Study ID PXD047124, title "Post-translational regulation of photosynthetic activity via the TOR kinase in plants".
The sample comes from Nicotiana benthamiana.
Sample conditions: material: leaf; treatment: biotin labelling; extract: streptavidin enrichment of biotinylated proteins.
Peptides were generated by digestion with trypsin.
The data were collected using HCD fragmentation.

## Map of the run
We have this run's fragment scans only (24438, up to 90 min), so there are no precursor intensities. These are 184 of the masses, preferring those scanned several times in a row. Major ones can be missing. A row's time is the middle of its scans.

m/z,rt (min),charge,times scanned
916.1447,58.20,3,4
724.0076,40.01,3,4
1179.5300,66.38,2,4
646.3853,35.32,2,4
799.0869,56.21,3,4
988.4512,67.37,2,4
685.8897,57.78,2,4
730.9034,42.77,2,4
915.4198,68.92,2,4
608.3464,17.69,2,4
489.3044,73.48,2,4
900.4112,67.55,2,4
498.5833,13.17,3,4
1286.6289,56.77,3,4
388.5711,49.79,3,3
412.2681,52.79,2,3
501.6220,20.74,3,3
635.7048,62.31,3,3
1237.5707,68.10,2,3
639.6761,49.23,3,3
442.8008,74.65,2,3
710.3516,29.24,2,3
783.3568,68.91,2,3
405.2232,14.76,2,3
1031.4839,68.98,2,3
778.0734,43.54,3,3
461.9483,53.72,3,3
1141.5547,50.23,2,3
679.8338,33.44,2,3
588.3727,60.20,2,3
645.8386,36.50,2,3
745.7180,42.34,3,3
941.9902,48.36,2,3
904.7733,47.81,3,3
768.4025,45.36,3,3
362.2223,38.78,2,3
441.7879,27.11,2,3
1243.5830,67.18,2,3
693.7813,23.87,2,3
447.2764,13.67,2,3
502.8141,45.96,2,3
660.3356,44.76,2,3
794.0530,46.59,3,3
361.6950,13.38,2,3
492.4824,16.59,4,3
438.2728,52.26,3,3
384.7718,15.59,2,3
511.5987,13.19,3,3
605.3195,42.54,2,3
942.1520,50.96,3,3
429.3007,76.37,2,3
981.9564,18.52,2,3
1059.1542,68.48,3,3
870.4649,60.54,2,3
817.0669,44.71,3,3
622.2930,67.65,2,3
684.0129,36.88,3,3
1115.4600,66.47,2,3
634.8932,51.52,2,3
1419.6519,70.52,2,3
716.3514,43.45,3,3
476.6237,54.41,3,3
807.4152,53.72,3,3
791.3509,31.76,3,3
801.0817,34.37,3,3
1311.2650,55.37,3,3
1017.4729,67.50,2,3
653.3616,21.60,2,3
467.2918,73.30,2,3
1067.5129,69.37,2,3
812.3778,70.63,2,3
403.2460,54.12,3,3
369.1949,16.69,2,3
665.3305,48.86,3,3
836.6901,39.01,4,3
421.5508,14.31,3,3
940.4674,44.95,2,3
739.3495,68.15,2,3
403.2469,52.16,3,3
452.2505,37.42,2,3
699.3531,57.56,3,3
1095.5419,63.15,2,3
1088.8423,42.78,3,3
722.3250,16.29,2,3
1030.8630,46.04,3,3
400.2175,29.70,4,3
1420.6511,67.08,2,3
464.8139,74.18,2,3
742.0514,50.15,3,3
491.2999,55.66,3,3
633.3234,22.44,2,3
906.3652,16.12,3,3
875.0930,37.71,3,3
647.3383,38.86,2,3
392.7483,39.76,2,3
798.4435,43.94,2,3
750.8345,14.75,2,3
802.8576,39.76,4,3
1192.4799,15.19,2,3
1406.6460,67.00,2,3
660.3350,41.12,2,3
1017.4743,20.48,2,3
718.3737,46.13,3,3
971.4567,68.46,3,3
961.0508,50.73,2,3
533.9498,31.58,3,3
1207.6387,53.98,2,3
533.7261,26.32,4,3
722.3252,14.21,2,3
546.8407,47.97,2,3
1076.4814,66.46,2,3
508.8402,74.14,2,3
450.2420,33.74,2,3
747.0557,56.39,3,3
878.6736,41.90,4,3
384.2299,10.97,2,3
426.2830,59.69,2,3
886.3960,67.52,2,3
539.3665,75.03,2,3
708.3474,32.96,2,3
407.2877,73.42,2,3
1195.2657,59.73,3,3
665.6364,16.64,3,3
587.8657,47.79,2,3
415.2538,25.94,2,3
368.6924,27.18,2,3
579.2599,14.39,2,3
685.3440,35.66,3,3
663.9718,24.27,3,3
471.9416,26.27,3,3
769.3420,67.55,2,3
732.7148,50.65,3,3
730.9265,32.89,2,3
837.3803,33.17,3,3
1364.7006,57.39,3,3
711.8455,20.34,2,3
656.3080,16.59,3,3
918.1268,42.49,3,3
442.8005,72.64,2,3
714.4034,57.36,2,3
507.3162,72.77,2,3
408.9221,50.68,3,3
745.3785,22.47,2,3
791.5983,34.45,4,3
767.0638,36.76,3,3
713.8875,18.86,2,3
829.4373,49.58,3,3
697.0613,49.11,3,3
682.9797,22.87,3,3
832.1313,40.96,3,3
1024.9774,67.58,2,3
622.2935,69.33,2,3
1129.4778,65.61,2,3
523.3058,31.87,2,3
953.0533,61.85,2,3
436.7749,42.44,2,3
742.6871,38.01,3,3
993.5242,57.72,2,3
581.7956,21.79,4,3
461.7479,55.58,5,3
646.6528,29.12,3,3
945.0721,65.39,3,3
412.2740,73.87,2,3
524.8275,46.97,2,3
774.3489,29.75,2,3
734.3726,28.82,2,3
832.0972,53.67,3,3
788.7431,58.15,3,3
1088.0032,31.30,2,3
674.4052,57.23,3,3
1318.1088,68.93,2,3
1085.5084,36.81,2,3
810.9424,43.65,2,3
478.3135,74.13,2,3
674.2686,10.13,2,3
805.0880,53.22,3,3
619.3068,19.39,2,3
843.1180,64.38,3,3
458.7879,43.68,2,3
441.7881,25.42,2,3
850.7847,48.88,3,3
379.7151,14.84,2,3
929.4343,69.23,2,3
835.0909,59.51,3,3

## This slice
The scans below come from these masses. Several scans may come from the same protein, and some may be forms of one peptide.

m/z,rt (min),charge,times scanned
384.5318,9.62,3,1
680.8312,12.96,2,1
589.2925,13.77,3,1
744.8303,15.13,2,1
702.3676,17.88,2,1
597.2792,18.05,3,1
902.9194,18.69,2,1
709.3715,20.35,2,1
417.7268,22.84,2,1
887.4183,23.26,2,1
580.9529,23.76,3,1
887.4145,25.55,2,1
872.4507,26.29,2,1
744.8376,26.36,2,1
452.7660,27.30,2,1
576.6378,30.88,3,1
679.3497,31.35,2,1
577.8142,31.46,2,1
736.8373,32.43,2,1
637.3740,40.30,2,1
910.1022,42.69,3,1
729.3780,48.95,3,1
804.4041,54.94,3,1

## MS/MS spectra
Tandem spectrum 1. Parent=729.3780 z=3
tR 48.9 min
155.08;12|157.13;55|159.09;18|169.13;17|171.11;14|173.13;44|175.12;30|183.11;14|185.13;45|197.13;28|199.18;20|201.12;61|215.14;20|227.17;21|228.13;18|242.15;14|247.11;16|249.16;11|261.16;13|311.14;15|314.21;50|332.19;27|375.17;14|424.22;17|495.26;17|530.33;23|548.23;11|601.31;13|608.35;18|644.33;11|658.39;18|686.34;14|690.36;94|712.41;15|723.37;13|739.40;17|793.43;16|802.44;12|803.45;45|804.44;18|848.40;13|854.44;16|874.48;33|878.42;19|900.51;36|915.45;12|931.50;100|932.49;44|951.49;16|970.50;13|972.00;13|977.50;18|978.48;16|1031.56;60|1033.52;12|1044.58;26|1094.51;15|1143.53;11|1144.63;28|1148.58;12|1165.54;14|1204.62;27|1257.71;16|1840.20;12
Ranked matches:
  AIFYIVM[+15.9949]QC[+57.0215]LGAIC[+57.0215]GAGVVK	0.99
Fragment annotation: 157.13 -> a2, 173.13 -> y3^2+, 185.13 -> b2, 228.13 -> int(AGV), 242.15 -> int(LGA), 332.19 -> b3, 375.17 -> int(VM[+15.9949]Q), 424.22 -> int(IFY), 495.26 -> b4, 530.33 -> y6, 608.35 -> b5, 690.36 -> y7, 723.37 -> prec-H2O^3+, 803.45 -> y8, 854.44 -> b7, 874.48 -> y9, 931.50 -> y10, 1044.58 -> y11, 1204.62 -> y12

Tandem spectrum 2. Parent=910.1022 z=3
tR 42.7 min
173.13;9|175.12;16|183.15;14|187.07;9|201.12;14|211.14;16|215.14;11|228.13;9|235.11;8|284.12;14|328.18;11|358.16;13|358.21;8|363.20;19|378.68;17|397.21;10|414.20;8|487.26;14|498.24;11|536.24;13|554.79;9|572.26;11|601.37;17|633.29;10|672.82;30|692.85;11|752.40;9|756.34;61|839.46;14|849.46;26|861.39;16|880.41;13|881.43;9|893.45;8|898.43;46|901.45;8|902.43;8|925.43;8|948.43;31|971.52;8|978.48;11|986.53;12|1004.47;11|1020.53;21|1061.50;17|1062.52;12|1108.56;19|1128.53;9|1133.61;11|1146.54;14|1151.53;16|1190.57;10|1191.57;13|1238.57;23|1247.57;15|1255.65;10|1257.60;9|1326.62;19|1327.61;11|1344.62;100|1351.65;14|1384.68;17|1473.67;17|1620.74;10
Ranked matches:
  DYKEPPPAPLFEPGELSSW[+15.9949]SFYR	0.70
Fragment annotation: 173.13 -> int(LS-CO), 175.12 -> y1, 183.15 -> int(PL-CO), 187.07 -> int(GE), 201.12 -> int(LS), 211.14 -> int(PL), 235.11 -> int(SF), 284.12 -> int(EPG), 358.21 -> int(PLF), 363.20 -> int(PPPA), 378.68 -> y5-H2O^2+, 397.21 -> int(PGEL), 414.20 -> b7^2+, 487.26 -> int(PLFE), 498.24 -> b9^2+, 536.24 -> b4, 554.79 -> b10^2+, 633.29 -> b5, 672.82 -> y11^2+, 692.85 -> b12^2+, 756.34 -> y5-H2O, 861.39 -> y6, 880.41 -> b8-H2O, 898.43 -> b8, 948.43 -> y7, 1061.50 -> y8, 1108.56 -> b10, 1190.57 -> y9, 1191.57 -> y9 13C, 1247.57 -> y10, 1255.65 -> b11, 1326.62 -> y11-H2O, 1327.61 -> y11-NH3, 1344.62 -> y11, 1384.68 -> b12, 1473.67 -> y12, 1620.74 -> y13

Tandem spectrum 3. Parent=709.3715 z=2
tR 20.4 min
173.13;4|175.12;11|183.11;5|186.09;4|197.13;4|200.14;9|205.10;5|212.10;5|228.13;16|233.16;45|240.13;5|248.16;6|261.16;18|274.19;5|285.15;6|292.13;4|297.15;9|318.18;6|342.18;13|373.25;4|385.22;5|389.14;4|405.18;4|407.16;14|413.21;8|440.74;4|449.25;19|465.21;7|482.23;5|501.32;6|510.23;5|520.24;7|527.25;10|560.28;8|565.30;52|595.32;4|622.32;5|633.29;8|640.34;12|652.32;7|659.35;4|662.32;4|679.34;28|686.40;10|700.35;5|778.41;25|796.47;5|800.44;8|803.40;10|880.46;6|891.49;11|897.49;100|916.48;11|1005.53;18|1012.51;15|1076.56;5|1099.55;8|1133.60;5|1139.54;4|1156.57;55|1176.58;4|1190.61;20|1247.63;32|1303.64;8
Ranked matches:
  [+57.0215]-LGGGANVVQPGYTK	0.85
Fragment annotation: 186.09 -> int(GGA), 200.14 -> a2, 228.13 -> b2, 248.16 -> y2, 285.15 -> b3, 342.18 -> b4, 385.22 -> a5, 413.21 -> b5, 510.23 -> b6-NH3, 527.25 -> b6, 565.30 -> y5, 891.49 -> y8, 1005.53 -> y9, 1076.56 -> y10, 1133.60 -> y11, 1190.61 -> y12, 1247.63 -> y13

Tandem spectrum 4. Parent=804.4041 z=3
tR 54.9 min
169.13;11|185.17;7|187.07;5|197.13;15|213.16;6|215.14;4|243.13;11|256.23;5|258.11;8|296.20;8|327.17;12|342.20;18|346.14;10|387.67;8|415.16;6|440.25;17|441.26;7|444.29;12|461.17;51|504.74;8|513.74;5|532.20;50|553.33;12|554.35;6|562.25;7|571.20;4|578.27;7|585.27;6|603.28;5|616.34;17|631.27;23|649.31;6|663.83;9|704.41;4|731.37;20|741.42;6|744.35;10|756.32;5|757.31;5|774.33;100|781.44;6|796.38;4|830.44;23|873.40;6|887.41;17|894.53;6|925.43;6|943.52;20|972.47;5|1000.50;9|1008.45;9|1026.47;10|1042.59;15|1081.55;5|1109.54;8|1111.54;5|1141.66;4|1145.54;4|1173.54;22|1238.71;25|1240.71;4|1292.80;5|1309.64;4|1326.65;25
Ranked matches:
  [-17.0265]-QYADAVIEVLPTQLIPDDNEGK	0.99
Fragment annotation: 185.17 -> int(VI-CO), 187.07 -> int(AD), 213.16 -> int(VI), 215.14 -> int(IE-CO), 243.13 -> int(IE), 258.11 -> int(ADA), 327.17 -> int(PTQ), 342.20 -> int(VIE), 346.14 -> b3, 387.67 -> y7^2+, 440.25 -> int(LPTQ), 461.17 -> b4, 532.20 -> b5, 553.33 -> int(PTQLI), 562.25 -> y5, 571.20 -> int(PDDNE), 603.28 -> a6, 631.27 -> b6, 663.83 -> y12^2+, 744.35 -> b7, 756.32 -> y7-H2O, 757.31 -> y7-NH3, 774.33 -> y7, 873.40 -> b8, 887.41 -> y8, 972.47 -> b9, 1000.50 -> y9, 1111.54 -> y10-NH3, 1309.64 -> y12-NH3, 1326.65 -> y12
Further peaks fit a co-eluting peptide: RM[+15.9949]PTFFETFPVVLVDGDGIVR (3+), giving 444.29 -> y4, 616.34 -> y6, 649.31 -> b5, 731.37 -> y7, 796.38 -> b6, 830.44 -> y8, 925.43 -> b7, 943.52 -> y9, 1026.47 -> b8, 1042.59 -> y10, 1141.66 -> y11, 1173.54 -> b9, 1238.71 -> y12

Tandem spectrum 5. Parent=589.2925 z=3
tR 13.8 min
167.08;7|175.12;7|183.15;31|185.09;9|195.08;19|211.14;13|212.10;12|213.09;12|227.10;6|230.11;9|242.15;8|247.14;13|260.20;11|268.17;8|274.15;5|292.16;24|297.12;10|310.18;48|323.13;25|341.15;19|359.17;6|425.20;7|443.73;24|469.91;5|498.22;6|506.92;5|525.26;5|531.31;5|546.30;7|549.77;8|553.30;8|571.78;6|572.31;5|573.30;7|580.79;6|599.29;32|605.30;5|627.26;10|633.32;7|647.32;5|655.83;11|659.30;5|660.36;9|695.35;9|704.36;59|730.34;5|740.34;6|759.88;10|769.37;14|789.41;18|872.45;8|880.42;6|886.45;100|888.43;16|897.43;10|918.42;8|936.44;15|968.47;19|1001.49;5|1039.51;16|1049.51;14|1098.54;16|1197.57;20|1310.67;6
Ranked matches:
  ETQPLGTAAQTDKDYK	0.99
Fragment annotation: 212.10 -> int(GTA-H2O), 213.09 -> b2-H2O, 230.11 -> int(GTA), 268.17 -> int(PLG), 310.18 -> y2, 341.15 -> b3-H2O, 425.20 -> y3, 469.91 -> y13^3+, 553.30 -> y4, 599.29 -> y11^2+, 647.32 -> y12-NH3^2+, 655.83 -> y12^2+, 695.35 -> y13-H2O^2+, 704.36 -> y13^2+, 759.88 -> y14-NH3^2+, 769.37 -> y6, 880.42 -> y7-NH3, 897.43 -> y7, 968.47 -> y8, 1039.51 -> y9, 1098.54 -> b11, 1197.57 -> y11, 1310.67 -> y12
Further peaks fit a co-eluting peptide: KYPEEAAELK (2+), giving 260.20 -> y2, 292.16 -> b2, 531.31 -> y5, 660.36 -> y6, 886.45 -> y8, 918.42 -> b8, 1049.51 -> y9

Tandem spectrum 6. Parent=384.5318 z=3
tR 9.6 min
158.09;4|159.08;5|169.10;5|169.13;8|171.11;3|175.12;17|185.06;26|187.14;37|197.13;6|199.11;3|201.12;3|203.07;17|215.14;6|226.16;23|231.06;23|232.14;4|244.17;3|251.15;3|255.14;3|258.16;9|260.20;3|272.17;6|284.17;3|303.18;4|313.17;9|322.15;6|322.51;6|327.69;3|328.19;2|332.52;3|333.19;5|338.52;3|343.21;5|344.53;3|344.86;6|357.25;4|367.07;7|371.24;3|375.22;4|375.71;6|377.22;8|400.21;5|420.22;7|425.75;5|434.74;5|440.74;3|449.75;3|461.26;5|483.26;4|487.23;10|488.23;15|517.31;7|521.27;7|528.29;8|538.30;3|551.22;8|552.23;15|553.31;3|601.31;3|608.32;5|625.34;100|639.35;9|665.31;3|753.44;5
Ranked matches:
  DDAPKPGQAPR	0.99
Fragment annotation: 158.09 -> y1-NH3, 169.10 -> int(AP), 175.12 -> y1, 203.07 -> a2, 226.16 -> int(PK), 231.06 -> b2, 255.14 -> y2-NH3, 272.17 -> y2, 284.17 -> y8^3+, 313.17 -> y6^2+, 343.21 -> y3, 377.22 -> y7^2+, 425.75 -> y8^2+, 461.26 -> y9^2+, 528.29 -> y5, 608.32 -> y6-NH3, 625.34 -> y6, 753.44 -> y7

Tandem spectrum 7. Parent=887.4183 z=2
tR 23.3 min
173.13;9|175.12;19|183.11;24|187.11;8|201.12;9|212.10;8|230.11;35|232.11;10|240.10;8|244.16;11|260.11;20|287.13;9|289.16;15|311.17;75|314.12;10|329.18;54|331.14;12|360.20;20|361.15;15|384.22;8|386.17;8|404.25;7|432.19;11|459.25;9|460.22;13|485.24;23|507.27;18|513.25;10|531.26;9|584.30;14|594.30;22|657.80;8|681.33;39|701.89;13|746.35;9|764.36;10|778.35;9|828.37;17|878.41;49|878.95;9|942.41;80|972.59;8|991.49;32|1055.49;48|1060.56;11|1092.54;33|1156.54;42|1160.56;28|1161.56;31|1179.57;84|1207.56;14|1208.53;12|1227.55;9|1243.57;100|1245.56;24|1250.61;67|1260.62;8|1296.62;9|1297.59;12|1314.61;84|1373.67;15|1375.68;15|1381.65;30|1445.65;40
Ranked matches:
  VTQMASTLNM[+15.9949]SSFANR	0.99
Fragment annotation: 173.13 -> a2, 175.12 -> y1, 183.11 -> b2-H2O, 201.12 -> b2, 212.10 -> int(TQ-H2O), 230.11 -> int(TQ), 232.11 -> int(QM-CO), 260.11 -> int(QM), 289.16 -> y2, 311.17 -> b3-H2O, 329.18 -> b3, 331.14 -> int(QMA), 360.20 -> y3, 361.15 -> int(TQM), 432.19 -> int(TQMA), 460.22 -> b4, 507.27 -> y4, 513.25 -> b5-H2O, 531.26 -> b5, 594.30 -> y5, 681.33 -> y6, 764.36 -> y7-CH4SO, 778.35 -> y14-H2O^2+, 828.37 -> y7, 878.41 -> prec-H2O^2+, 942.41 -> y8, 991.49 -> y9-CH4SO, 1055.49 -> y9, 1092.54 -> y10-CH4SO, 1156.54 -> y10, 1179.57 -> y11-CH4SO, 1243.57 -> y11, 1250.61 -> y12-CH4SO, 1297.59 -> y12-NH3, 1314.61 -> y12, 1381.65 -> y13-CH4SO, 1445.65 -> y13

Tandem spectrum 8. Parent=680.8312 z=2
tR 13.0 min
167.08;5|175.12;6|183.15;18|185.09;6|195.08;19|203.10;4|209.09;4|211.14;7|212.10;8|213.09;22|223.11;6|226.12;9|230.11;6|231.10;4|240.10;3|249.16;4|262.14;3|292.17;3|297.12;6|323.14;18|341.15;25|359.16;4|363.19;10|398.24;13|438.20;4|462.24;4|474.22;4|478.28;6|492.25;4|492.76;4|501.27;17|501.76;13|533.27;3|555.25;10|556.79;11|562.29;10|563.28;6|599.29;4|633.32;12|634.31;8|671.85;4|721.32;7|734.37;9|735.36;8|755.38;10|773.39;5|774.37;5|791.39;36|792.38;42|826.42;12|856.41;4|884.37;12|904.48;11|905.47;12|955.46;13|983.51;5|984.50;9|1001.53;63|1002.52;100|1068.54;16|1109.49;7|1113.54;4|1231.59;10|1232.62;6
Against scan 5, the neutral mass is about 405.21 Da lighter. Moved by the same mass, divided by the ion's charge: scan 5's y9 to 634.31 (y6 here), y11 to 792.38 (y8 here), y12 to 905.47 (y9 here), y13^2+ to 501.76 (y10^2+ here).
Ranked matches:
  ETQPLGTAAQ[+0.9840]TDK	0.80
Fragment annotation: 183.15 -> int(PL-CO), 203.10 -> a2, 211.14 -> int(PL), 212.10 -> int(TQ-H2O), 213.09 -> b2-H2O, 226.12 -> int(QP), 230.11 -> int(TQ), 231.10 -> b2, 262.14 -> y2, 341.15 -> b3-H2O, 359.16 -> b3, 363.19 -> y3, 438.20 -> b4-H2O, 474.22 -> y4-H2O, 492.76 -> y10-H2O^2+, 501.76 -> y10^2+, 556.79 -> y11-H2O^2+, 563.28 -> y5, 634.31 -> y6, 735.36 -> y7, 774.37 -> y8-H2O, 792.38 -> y8, 905.47 -> y9, 984.50 -> y10-H2O, 1002.52 -> y10, 1113.54 -> y11-NH3, 1231.59 -> y12

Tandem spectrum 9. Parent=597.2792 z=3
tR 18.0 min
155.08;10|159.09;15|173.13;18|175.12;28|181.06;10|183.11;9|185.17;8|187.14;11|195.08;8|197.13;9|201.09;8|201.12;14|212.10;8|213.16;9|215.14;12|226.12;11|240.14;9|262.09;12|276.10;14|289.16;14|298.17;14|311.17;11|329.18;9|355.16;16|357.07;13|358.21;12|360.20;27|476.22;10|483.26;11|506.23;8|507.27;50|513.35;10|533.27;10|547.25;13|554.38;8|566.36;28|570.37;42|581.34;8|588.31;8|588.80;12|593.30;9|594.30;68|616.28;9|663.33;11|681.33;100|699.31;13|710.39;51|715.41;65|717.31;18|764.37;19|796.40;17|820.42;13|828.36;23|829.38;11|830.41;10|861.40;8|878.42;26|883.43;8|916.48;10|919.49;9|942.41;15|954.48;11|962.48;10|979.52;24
Compared with scan 7, the neutral mass is about 15.99 Da heavier. The peaks in common include scan 7's y1, y2, y3, y4, y5, y6, y7 and y8. Shifted by that mass: that scan's b4 to 476.22, b5 to 547.25.
Ranked matches:
  VTQM[+15.9949]ASTLNM[+15.9949]SSFANR	0.99
Fragment annotation: 173.13 -> a2, 175.12 -> y1, 183.11 -> b2-H2O, 187.14 -> int(TL-CO), 197.13 -> int(TL-H2O), 201.12 -> b2, 215.14 -> int(TL), 262.09 -> int(NM[+15.9949]), 276.10 -> int(QM[+15.9949]), 289.16 -> y2, 311.17 -> b3-H2O, 329.18 -> b3, 360.20 -> y3, 476.22 -> b4, 483.26 -> b5-CH4SO, 507.27 -> y4, 547.25 -> b5, 594.30 -> y5, 616.28 -> b6-H2O, 663.33 -> y6-H2O, 681.33 -> y6, 717.31 -> b7-H2O, 764.37 -> y7-CH4SO, 828.36 -> y7, 830.41 -> b8-H2O, 942.41 -> y8, 962.48 -> b9

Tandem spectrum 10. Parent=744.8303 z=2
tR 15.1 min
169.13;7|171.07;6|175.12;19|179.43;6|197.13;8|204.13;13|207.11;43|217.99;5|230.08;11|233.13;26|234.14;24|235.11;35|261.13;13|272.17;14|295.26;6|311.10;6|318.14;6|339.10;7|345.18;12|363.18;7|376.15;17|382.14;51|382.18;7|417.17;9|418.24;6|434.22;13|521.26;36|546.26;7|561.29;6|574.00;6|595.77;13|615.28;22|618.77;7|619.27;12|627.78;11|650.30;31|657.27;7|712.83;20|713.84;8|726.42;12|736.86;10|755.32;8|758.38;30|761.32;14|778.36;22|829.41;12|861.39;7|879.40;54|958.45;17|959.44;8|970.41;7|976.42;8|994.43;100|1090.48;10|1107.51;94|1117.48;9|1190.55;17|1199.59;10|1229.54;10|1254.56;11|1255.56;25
Ranked matches:
  AYM[+15.9949]LDTQESAESK	0.99
Fragment annotation: 207.11 -> a2, 233.13 -> int(M[+15.9949]L-CO), 234.14 -> y2, 235.11 -> b2, 261.13 -> int(M[+15.9949]L), 311.10 -> int(YM[+15.9949]), 318.14 -> b3-CH4SO, 345.18 -> y3-H2O, 376.15 -> int(M[+15.9949]LD), 382.14 -> b3, 434.22 -> y4, 521.26 -> y5, 595.77 -> y11-CH4SO^2+, 618.77 -> y11-H2O^2+, 619.27 -> y11-NH3^2+, 627.78 -> y11^2+, 650.30 -> y6, 712.83 -> prec-CH4SO^2+, 761.32 -> y7-NH3, 778.36 -> y7, 861.39 -> y8-H2O, 879.40 -> y8, 976.42 -> y9-H2O, 994.43 -> y9, 1090.48 -> y10-NH3, 1107.51 -> y10, 1190.55 -> y11-CH4SO, 1254.56 -> y11

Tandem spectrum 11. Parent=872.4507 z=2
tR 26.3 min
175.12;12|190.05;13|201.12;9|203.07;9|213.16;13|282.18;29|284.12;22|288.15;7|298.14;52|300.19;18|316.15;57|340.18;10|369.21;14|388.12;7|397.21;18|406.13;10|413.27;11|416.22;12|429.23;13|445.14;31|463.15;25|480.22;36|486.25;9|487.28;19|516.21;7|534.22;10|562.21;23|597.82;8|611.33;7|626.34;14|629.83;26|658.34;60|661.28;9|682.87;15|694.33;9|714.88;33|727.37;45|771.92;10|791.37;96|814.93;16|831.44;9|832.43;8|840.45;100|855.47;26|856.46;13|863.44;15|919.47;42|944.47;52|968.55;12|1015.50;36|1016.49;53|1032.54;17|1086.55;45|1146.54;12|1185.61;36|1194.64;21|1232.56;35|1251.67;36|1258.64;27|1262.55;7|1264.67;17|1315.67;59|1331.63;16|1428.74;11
Ranked matches:
  DSLLGPEIKPVDAM[+15.9949]SR	0.99
Fragment annotation: 175.12 -> y1, 201.12 -> int(SL), 203.07 -> b2, 284.12 -> int(GPE), 288.15 -> a3, 298.14 -> b3-H2O, 316.15 -> b3, 340.18 -> int(PEI), 397.21 -> int(LGPE), 416.22 -> y4-CH4SO, 429.23 -> b4, 480.22 -> y4, 486.25 -> b5, 597.82 -> y11-CH4SO^2+, 626.34 -> y12-CH4SO^2+, 629.83 -> y11^2+, 658.34 -> y12^2+, 682.87 -> y13-CH4SO^2+, 714.88 -> y13^2+, 727.37 -> y7-CH4SO, 791.37 -> y7, 814.93 -> y15^2+, 840.45 -> prec-CH4SO^2+, 855.47 -> y8-CH4SO, 863.44 -> prec-H2O^2+, 919.47 -> y8, 968.55 -> y9-CH4SO, 1032.54 -> y9, 1194.64 -> y11-CH4SO, 1251.67 -> y12-CH4SO, 1258.64 -> y11, 1264.67 -> b12, 1315.67 -> y12, 1428.74 -> y13

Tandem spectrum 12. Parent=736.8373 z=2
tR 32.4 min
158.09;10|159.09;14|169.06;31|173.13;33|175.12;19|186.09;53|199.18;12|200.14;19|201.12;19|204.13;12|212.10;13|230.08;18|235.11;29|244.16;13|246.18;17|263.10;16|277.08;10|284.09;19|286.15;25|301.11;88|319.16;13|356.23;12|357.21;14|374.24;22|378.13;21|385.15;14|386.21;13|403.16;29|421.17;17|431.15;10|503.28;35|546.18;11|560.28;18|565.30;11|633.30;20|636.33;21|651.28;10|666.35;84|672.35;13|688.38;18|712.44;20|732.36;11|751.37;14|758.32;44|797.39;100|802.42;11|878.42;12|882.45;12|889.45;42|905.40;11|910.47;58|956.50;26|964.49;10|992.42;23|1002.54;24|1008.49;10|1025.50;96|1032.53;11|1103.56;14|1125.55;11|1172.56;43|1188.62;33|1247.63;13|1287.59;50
Ranked matches:
  ANDFDLMYEQVK	0.99
Fragment annotation: 158.09 -> a2, 169.06 -> b2-NH3, 186.09 -> b2, 230.08 -> int(ND), 235.11 -> int(DF-CO), 246.18 -> y2, 263.10 -> int(DF), 284.09 -> b3-NH3, 301.11 -> b3, 356.23 -> y3-H2O, 357.21 -> y3-NH3, 374.24 -> y3, 378.13 -> int(DFD), 403.16 -> int(YEQ-H2O), 421.17 -> int(YEQ), 431.15 -> b4-NH3, 503.28 -> y4, 546.18 -> b5-NH3, 666.35 -> y5, 797.39 -> y6, 910.47 -> y7, 1025.50 -> y8, 1172.56 -> y9, 1287.59 -> y10

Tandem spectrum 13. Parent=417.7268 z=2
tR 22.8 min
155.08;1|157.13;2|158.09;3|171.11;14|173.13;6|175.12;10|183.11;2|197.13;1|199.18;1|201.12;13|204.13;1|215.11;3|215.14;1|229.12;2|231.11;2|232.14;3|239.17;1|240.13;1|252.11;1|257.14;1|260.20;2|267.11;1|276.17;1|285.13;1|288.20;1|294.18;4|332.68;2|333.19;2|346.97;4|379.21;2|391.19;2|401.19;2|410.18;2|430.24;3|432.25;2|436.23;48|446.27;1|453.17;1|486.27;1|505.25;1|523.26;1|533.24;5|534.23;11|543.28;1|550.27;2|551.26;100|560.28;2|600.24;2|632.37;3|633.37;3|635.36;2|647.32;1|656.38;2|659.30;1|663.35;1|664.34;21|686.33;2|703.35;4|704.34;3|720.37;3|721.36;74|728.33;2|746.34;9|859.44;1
Ranked matches:
  IGIM[+31.9898]VGGR	0.85
Fragment annotation: 158.09 -> y1-NH3, 171.11 -> b2, 175.12 -> y1, 215.11 -> y2-NH3, 232.14 -> y2, 332.68 -> y6^2+, 534.23 -> y5-NH3, 551.26 -> y5, 647.32 -> y6-NH3, 664.34 -> y6, 704.34 -> y7-NH3, 721.36 -> y7

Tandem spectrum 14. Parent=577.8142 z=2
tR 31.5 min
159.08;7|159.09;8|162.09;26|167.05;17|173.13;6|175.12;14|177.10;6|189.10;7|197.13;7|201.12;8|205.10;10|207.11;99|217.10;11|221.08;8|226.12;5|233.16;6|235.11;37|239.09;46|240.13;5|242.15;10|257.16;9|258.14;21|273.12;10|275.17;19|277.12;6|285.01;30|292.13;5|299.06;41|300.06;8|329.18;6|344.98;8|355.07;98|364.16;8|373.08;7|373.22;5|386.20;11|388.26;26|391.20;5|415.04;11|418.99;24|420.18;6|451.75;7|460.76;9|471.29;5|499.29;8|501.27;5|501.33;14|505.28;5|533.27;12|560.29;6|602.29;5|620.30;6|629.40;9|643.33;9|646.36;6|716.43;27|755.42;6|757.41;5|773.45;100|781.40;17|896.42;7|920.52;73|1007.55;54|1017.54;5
Ranked matches:
  FSFGSQLLQK	0.99
Fragment annotation: 177.10 -> int(FG-CO), 205.10 -> int(FG), 207.11 -> a2, 217.10 -> b2-H2O, 235.11 -> b2, 242.15 -> int(QL), 257.16 -> y2-H2O, 258.14 -> y2-NH3, 273.12 -> int(GSQ), 275.17 -> y2, 292.13 -> int(SFG), 329.18 -> int(SQL), 364.16 -> b3-H2O, 386.20 -> int(GSQL), 388.26 -> y3, 420.18 -> int(FGSQ), 451.75 -> y8-H2O^2+, 460.76 -> y8^2+, 501.33 -> y4, 629.40 -> y5, 716.43 -> y6, 773.45 -> y7, 920.52 -> y8, 1007.55 -> y9

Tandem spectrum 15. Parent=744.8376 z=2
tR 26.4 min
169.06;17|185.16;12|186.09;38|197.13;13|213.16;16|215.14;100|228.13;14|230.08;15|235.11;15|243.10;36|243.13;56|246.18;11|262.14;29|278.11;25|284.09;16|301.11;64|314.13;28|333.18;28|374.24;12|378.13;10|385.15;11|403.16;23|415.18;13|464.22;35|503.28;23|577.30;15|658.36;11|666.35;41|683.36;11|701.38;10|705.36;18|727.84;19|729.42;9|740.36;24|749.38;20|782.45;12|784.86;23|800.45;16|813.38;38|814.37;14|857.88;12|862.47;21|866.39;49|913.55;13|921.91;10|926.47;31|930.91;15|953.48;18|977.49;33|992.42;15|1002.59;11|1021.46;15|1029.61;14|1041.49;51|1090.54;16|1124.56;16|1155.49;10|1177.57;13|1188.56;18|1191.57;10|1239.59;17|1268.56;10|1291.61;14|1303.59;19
Relative to scan 12, this peptide measures about 16.00 Da heavier. The peaks in common include that scan's b2, b3, y2, y3, y4 and y5. Moved by the same mass: that scan's y6 to 813.38, y7 to 926.47, y8 to 1041.49, y9 to 1188.56, y10 to 1303.59.
Ranked matches:
  ANDFDLM[+15.9949]YEQVK	0.99
Fragment annotation: 169.06 -> b2-NH3, 186.09 -> b2, 246.18 -> y2, 284.09 -> b3-NH3, 301.11 -> b3, 374.24 -> y3, 378.13 -> int(DFD), 503.28 -> y4, 666.35 -> y5, 749.38 -> y6-CH4SO, 813.38 -> y6, 862.47 -> y7-CH4SO, 926.47 -> y7, 977.49 -> y8-CH4SO, 1041.49 -> y8, 1124.56 -> y9-CH4SO, 1188.56 -> y9, 1239.59 -> y10-CH4SO, 1303.59 -> y10

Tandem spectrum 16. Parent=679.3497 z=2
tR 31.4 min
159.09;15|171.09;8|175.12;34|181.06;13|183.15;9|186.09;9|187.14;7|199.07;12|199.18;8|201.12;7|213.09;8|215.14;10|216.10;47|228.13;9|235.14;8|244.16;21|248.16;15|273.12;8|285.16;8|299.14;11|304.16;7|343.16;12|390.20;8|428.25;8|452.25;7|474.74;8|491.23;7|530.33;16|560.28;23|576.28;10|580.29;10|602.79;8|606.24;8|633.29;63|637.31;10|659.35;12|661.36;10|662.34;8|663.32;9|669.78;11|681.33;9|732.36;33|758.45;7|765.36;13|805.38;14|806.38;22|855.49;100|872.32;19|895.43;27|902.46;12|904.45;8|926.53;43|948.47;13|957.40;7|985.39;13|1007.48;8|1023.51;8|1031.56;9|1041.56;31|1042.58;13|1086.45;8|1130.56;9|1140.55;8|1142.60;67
Ranked matches:
  SQTDAPLDILER	0.99
Fragment annotation: 175.12 -> y1, 199.07 -> b2-NH3, 216.10 -> b2, 299.14 -> b3-H2O, 304.16 -> y2, 428.25 -> y7^2+, 530.33 -> y4, 758.45 -> y6, 855.49 -> y7, 926.53 -> y8, 1041.56 -> y9, 1142.60 -> y10

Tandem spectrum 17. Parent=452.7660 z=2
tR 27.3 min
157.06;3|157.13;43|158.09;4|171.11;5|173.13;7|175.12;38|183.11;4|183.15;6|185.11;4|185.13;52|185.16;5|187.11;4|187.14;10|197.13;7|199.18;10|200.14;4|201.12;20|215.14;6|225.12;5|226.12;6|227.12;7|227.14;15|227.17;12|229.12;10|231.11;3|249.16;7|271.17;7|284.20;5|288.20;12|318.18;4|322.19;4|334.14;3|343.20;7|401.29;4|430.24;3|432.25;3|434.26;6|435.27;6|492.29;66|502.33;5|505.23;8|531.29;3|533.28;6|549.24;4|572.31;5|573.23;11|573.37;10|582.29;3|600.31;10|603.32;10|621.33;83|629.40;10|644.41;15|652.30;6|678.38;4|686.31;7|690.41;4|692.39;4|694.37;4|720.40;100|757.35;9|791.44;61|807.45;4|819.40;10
Ranked matches:
  LAVEGFIR	0.99
Fragment annotation: 157.13 -> a2, 158.09 -> y1-NH3, 171.11 -> int(AV), 175.12 -> y1, 185.13 -> b2, 201.12 -> int(VE-CO), 229.12 -> int(VE), 271.17 -> y2-NH3, 284.20 -> b3, 288.20 -> y2, 318.18 -> int(GFI), 334.14 -> int(EGF), 435.27 -> y3, 492.29 -> y4, 603.32 -> y5-H2O, 621.33 -> y5, 720.40 -> y6, 791.44 -> y7

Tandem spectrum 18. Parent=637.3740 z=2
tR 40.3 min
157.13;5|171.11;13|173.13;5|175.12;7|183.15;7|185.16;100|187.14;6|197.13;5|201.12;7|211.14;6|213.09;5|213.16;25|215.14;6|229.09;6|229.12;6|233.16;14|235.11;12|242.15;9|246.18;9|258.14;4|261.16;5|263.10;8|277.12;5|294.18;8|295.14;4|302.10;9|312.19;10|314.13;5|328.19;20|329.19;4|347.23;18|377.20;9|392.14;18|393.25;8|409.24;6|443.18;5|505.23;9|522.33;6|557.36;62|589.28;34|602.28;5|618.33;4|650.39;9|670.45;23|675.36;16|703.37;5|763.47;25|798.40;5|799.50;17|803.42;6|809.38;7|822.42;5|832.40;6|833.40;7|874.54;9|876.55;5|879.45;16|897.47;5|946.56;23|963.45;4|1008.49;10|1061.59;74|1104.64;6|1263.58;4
Ranked matches:
  VIDFELPITVK	0.99
Fragment annotation: 173.13 -> int(TV-CO), 183.15 -> int(LP-CO), 185.16 -> a2, 187.14 -> int(IT-CO), 197.13 -> int(IT-H2O), 201.12 -> int(TV), 211.14 -> int(LP), 213.16 -> b2, 215.14 -> int(IT), 229.12 -> int(ID), 235.11 -> int(DF-CO), 246.18 -> y2, 263.10 -> int(DF), 277.12 -> int(FE), 294.18 -> int(PIT-H2O), 312.19 -> int(PIT), 328.19 -> b3, 347.23 -> y3, 392.14 -> int(DFE), 505.23 -> int(IDFE), 557.36 -> y5, 670.45 -> y6, 799.50 -> y7, 946.56 -> y8, 1061.59 -> y9
Further peaks fit a co-eluting peptide: LFTFHADIC[+57.0215]TLPDTEK (3+), giving 261.16 -> b2, 377.20 -> y3, 589.28 -> y5, 803.42 -> y7, 832.40 -> b7

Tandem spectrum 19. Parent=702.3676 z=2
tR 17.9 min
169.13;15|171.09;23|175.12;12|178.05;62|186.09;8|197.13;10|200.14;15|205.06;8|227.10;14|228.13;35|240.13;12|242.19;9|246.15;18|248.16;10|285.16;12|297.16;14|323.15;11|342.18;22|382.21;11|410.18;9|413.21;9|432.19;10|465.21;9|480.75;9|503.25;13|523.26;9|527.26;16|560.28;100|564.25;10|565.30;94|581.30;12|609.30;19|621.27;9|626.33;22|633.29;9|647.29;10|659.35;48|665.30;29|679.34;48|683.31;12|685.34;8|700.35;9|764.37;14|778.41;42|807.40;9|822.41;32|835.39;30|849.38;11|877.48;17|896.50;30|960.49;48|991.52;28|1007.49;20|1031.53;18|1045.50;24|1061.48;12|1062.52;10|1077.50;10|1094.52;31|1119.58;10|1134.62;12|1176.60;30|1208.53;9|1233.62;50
Ranked matches:
  [+57.0215]-LGGGANVVNPGYTK	0.80
Fragment annotation: 186.09 -> int(GGA), 200.14 -> a2, 228.13 -> b2, 248.16 -> y2, 285.16 -> b3, 342.18 -> b4, 413.21 -> b5, 432.19 -> int(NPGY), 527.26 -> b6, 565.30 -> y5, 609.30 -> b7-NH3, 626.33 -> b7, 679.34 -> y6, 778.41 -> y7, 822.41 -> b9-NH3, 877.48 -> y8, 991.52 -> y9, 1119.58 -> y11, 1176.60 -> y12, 1233.62 -> y13

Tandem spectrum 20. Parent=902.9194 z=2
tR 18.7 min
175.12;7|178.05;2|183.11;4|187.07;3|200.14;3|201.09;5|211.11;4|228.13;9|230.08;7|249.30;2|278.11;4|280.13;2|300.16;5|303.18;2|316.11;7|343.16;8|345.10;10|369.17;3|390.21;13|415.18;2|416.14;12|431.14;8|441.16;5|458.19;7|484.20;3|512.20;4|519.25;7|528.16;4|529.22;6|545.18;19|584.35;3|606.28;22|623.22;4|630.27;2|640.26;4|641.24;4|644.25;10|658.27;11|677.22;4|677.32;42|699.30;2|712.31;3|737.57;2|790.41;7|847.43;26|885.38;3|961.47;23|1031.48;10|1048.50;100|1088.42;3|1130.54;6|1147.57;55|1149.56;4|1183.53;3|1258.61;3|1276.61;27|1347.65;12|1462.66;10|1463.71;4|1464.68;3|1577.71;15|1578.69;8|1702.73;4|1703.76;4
Ranked matches: no peptide assigned

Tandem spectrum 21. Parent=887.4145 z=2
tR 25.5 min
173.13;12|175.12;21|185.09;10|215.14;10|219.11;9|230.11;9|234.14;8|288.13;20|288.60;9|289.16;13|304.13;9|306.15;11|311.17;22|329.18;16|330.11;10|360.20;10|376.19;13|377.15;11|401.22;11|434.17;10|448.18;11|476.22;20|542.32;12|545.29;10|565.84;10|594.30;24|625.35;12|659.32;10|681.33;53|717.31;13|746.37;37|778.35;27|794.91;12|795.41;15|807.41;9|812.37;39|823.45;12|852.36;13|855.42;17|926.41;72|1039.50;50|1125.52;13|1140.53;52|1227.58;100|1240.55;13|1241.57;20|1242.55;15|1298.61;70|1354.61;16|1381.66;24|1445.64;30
The same precursor as scan 7, but 2 min later. A modification may sit on another residue here, which would move the fragments between the two sites. Recurring here: that scan's b3, y1, y2, y3, y5, y6 and y13.
Ranked matches:
  VTQM[+15.9949]ASTLNMSSFANR	0.99
Fragment annotation: 173.13 -> a2, 175.12 -> y1, 215.14 -> int(TL), 219.11 -> int(FA), 230.11 -> int(TQ), 288.13 -> int(SFA-H2O), 289.16 -> y2, 306.15 -> int(SFA), 311.17 -> b3-H2O, 329.18 -> b3, 360.20 -> y3, 377.15 -> int(TQM[+15.9949]), 434.17 -> int(QM[+15.9949]AS), 448.18 -> int(TQM[+15.9949]A), 476.22 -> b4, 594.30 -> y5, 681.33 -> y6, 717.31 -> b7-H2O, 778.35 -> y14-H2O^2+, 812.37 -> y7, 855.42 -> prec-CH4SO^2+, 926.41 -> y8, 1039.50 -> y9, 1140.53 -> y10, 1227.58 -> y11, 1298.61 -> y12, 1381.66 -> y13-CH4SO, 1445.64 -> y13

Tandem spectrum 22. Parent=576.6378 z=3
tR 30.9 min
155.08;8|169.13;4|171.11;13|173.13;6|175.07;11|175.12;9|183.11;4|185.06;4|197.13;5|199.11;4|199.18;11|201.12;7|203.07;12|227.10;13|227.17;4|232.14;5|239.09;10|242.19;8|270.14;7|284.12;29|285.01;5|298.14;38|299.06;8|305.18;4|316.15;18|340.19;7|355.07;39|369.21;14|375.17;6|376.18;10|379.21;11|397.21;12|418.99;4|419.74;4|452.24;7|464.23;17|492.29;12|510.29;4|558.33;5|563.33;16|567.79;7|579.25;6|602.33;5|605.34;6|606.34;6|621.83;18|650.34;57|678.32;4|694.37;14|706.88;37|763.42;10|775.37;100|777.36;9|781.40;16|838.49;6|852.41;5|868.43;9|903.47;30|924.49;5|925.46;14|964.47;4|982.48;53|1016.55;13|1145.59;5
Relative to scan 11, the neutral mass is about 16.00 Da lighter. Recurring here: scan 11's b2, b3 and y1. Moved by the same mass, divided by the ion's charge: that scan's y4 to 464.23, y7 to 775.37, y8 to 903.47, y9 to 1016.55, y11^2+ to 621.83.
Ranked matches:
  DSLLGPEIKPVDAMSR	0.99
Fragment annotation: 155.08 -> int(GP), 169.13 -> int(PV-CO), 171.11 -> int(LG), 173.13 -> int(SL-CO), 175.07 -> a2, 175.12 -> y1, 183.11 -> int(SL-H2O), 185.06 -> b2-H2O, 197.13 -> int(PV), 199.11 -> int(PE-CO), 199.18 -> int(LL-CO), 201.12 -> int(SL), 203.07 -> b2, 227.10 -> int(PE), 227.17 -> int(LL), 242.19 -> int(IK), 284.12 -> int(GPE), 298.14 -> b3-H2O, 316.15 -> b3, 340.19 -> int(PEI), 397.21 -> int(LGPE), 452.24 -> y8^2+, 464.23 -> y4, 579.25 -> y5, 621.83 -> y11^2+, 650.34 -> y12^2+, 678.32 -> y6, 706.88 -> y13^2+, 763.42 -> y14^2+, 775.37 -> y7, 903.47 -> y8, 1016.55 -> y9, 1145.59 -> y10

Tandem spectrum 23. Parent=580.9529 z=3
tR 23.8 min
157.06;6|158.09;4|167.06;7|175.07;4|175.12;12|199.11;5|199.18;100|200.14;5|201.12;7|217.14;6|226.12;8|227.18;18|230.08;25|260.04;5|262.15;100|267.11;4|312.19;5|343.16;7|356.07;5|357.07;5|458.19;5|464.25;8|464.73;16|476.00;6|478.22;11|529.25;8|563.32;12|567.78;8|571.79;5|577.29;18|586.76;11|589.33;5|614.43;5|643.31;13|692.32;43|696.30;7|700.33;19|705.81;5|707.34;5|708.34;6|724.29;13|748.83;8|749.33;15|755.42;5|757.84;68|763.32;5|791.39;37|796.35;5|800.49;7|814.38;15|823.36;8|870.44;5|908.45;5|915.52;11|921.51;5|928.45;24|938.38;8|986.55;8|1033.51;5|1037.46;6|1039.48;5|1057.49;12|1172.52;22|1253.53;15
Ranked matches:
  LIDNLDEHVDVTDSR	0.99
Fragment annotation: 158.09 -> y1-NH3, 175.12 -> y1, 199.18 -> a2, 201.12 -> int(VT), 227.18 -> b2, 230.08 -> int(DN), 262.15 -> y2, 267.11 -> int(EH), 343.16 -> int(IDN), 458.19 -> int(DNLD), 464.73 -> y8^2+, 478.22 -> y4, 529.25 -> y9^2+, 577.29 -> y5, 586.76 -> y10^2+, 643.31 -> y11^2+, 692.32 -> y6, 700.33 -> y12^2+, 748.83 -> y13-H2O^2+, 749.33 -> y13-NH3^2+, 757.84 -> y13^2+, 791.39 -> y7, 814.38 -> y14^2+, 928.45 -> y8, 1039.48 -> y9-H2O, 1057.49 -> y9, 1172.52 -> y10

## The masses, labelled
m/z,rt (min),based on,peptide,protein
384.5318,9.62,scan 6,DDAPKPGQAPR,40S ribosomal protein S26 (A0A1U7YDC6)
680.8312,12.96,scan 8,ETQPLGTAAQ[+0.9840]TDK (uncertain),"Aquaporin PIP1-5 (A0A1U7WNC6), if the peptide is right"
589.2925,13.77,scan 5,ETQPLGTAAQTDKDYK,Aquaporin PIP1-5 (A0A1U7WNC6)
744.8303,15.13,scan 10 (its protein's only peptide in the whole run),AYM[+15.9949]LDTQESAESK,Pre-mRNA-splicing factor SYF2 (A0A1U7YNR3) (rests on one peptide)
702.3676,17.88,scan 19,[+57.0215]-LGGGANVVNPGYTK (uncertain),"a variant or close relative of Aquaporin PIP1-5 (A0A1U7WNC6), if the peptide is right"
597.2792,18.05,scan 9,VTQM[+15.9949]ASTLNM[+15.9949]SSFANR,Syntaxin-51-like (A0A1U7XJR0)
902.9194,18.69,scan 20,unknown,-
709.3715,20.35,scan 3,[+57.0215]-LGGGANVVQPGYTK,a variant or close relative of Aquaporin PIP1-5 (A0A1U7WNC6)
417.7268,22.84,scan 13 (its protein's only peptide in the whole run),IGIM[+31.9898]VGGR,ABC transporter A family member 1-like (A0A1U7X4Y3) (rests on one peptide)
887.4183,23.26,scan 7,VTQMASTLNM[+15.9949]SSFANR,Syntaxin-51-like (A0A1U7XJR0)
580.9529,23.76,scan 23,LIDNLDEHVDVTDSR,Syntaxin-51-like (A0A1U7XJR0)
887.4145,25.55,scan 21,VTQM[+15.9949]ASTLNMSSFANR,Syntaxin-51-like (A0A1U7XJR0)
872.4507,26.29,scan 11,DSLLGPEIKPVDAM[+15.9949]SR,Syntaxin-51-like (A0A1U7XJR0)
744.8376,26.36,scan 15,ANDFDLM[+15.9949]YEQVK,Phosphoribulokinase (A0A1U7XQM8)
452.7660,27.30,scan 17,LAVEGFIR,Protein MON2 homolog isoform X1 (A0A1U7V0V7)
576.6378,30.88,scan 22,DSLLGPEIKPVDAMSR,Syntaxin-51-like (A0A1U7XJR0)
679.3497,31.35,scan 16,SQTDAPLDILER,Protein MON2 homolog isoform X1 (A0A1U7V0V7)
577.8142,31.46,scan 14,FSFGSQLLQK,Protein transport protein sec16 (A0A1U7WER1)
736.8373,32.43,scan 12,ANDFDLMYEQVK,Phosphoribulokinase (A0A1U7XQM8)
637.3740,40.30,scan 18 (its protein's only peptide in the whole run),VIDFELPITVK,Uncharacterized protein LOC104247352 (A0A1U7YS38) (rests on one peptide)
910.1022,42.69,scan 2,DYKEPPPAPLFEPGELSSW[+15.9949]SFYR (uncertain),"Aquaporin PIP1-5 (A0A1U7WNC6), if the peptide is right"
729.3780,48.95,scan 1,AIFYIVM[+15.9949]QC[+57.0215]LGAIC[+57.0215]GAGVVK,Aquaporin PIP1-5 (A0A1U7WNC6)
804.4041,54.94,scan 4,[-17.0265]-QYADAVIEVLPTQLIPDDNEGK,Phosphoribulokinase (A0A1U7XQM8)

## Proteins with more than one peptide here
- Scans 1, 3 and 5: 3 peptides of Aquaporin PIP1-5 (LOC104229197, A0A1U7WNC6, Nicotiana sylvestris) or of its close relatives. Scans 2, 8 and 19 may belong here too.
- Scans 4, 12 and 15: 2 peptides of Phosphoribulokinase (LOC104236540, A0A1U7XQM8, Nicotiana sylvestris). These scans cover residues 135-146 and 247-268 of its 407 residues.
- Scans 7, 9, 11, 21, 22 and 23: 3 peptides of Syntaxin-51-like (LOC104234766, A0A1U7XJR0, Nicotiana sylvestris). These scans cover residues 92-123 and 174-188 of its 233 residues.
- Scans 16 and 17: 2 peptides of Protein MON2 homolog isoform X1 (LOC104212455, A0A1U7V0V7, Nicotiana sylvestris). These scans cover residues 351-358 and 431-442 of its 620 residues.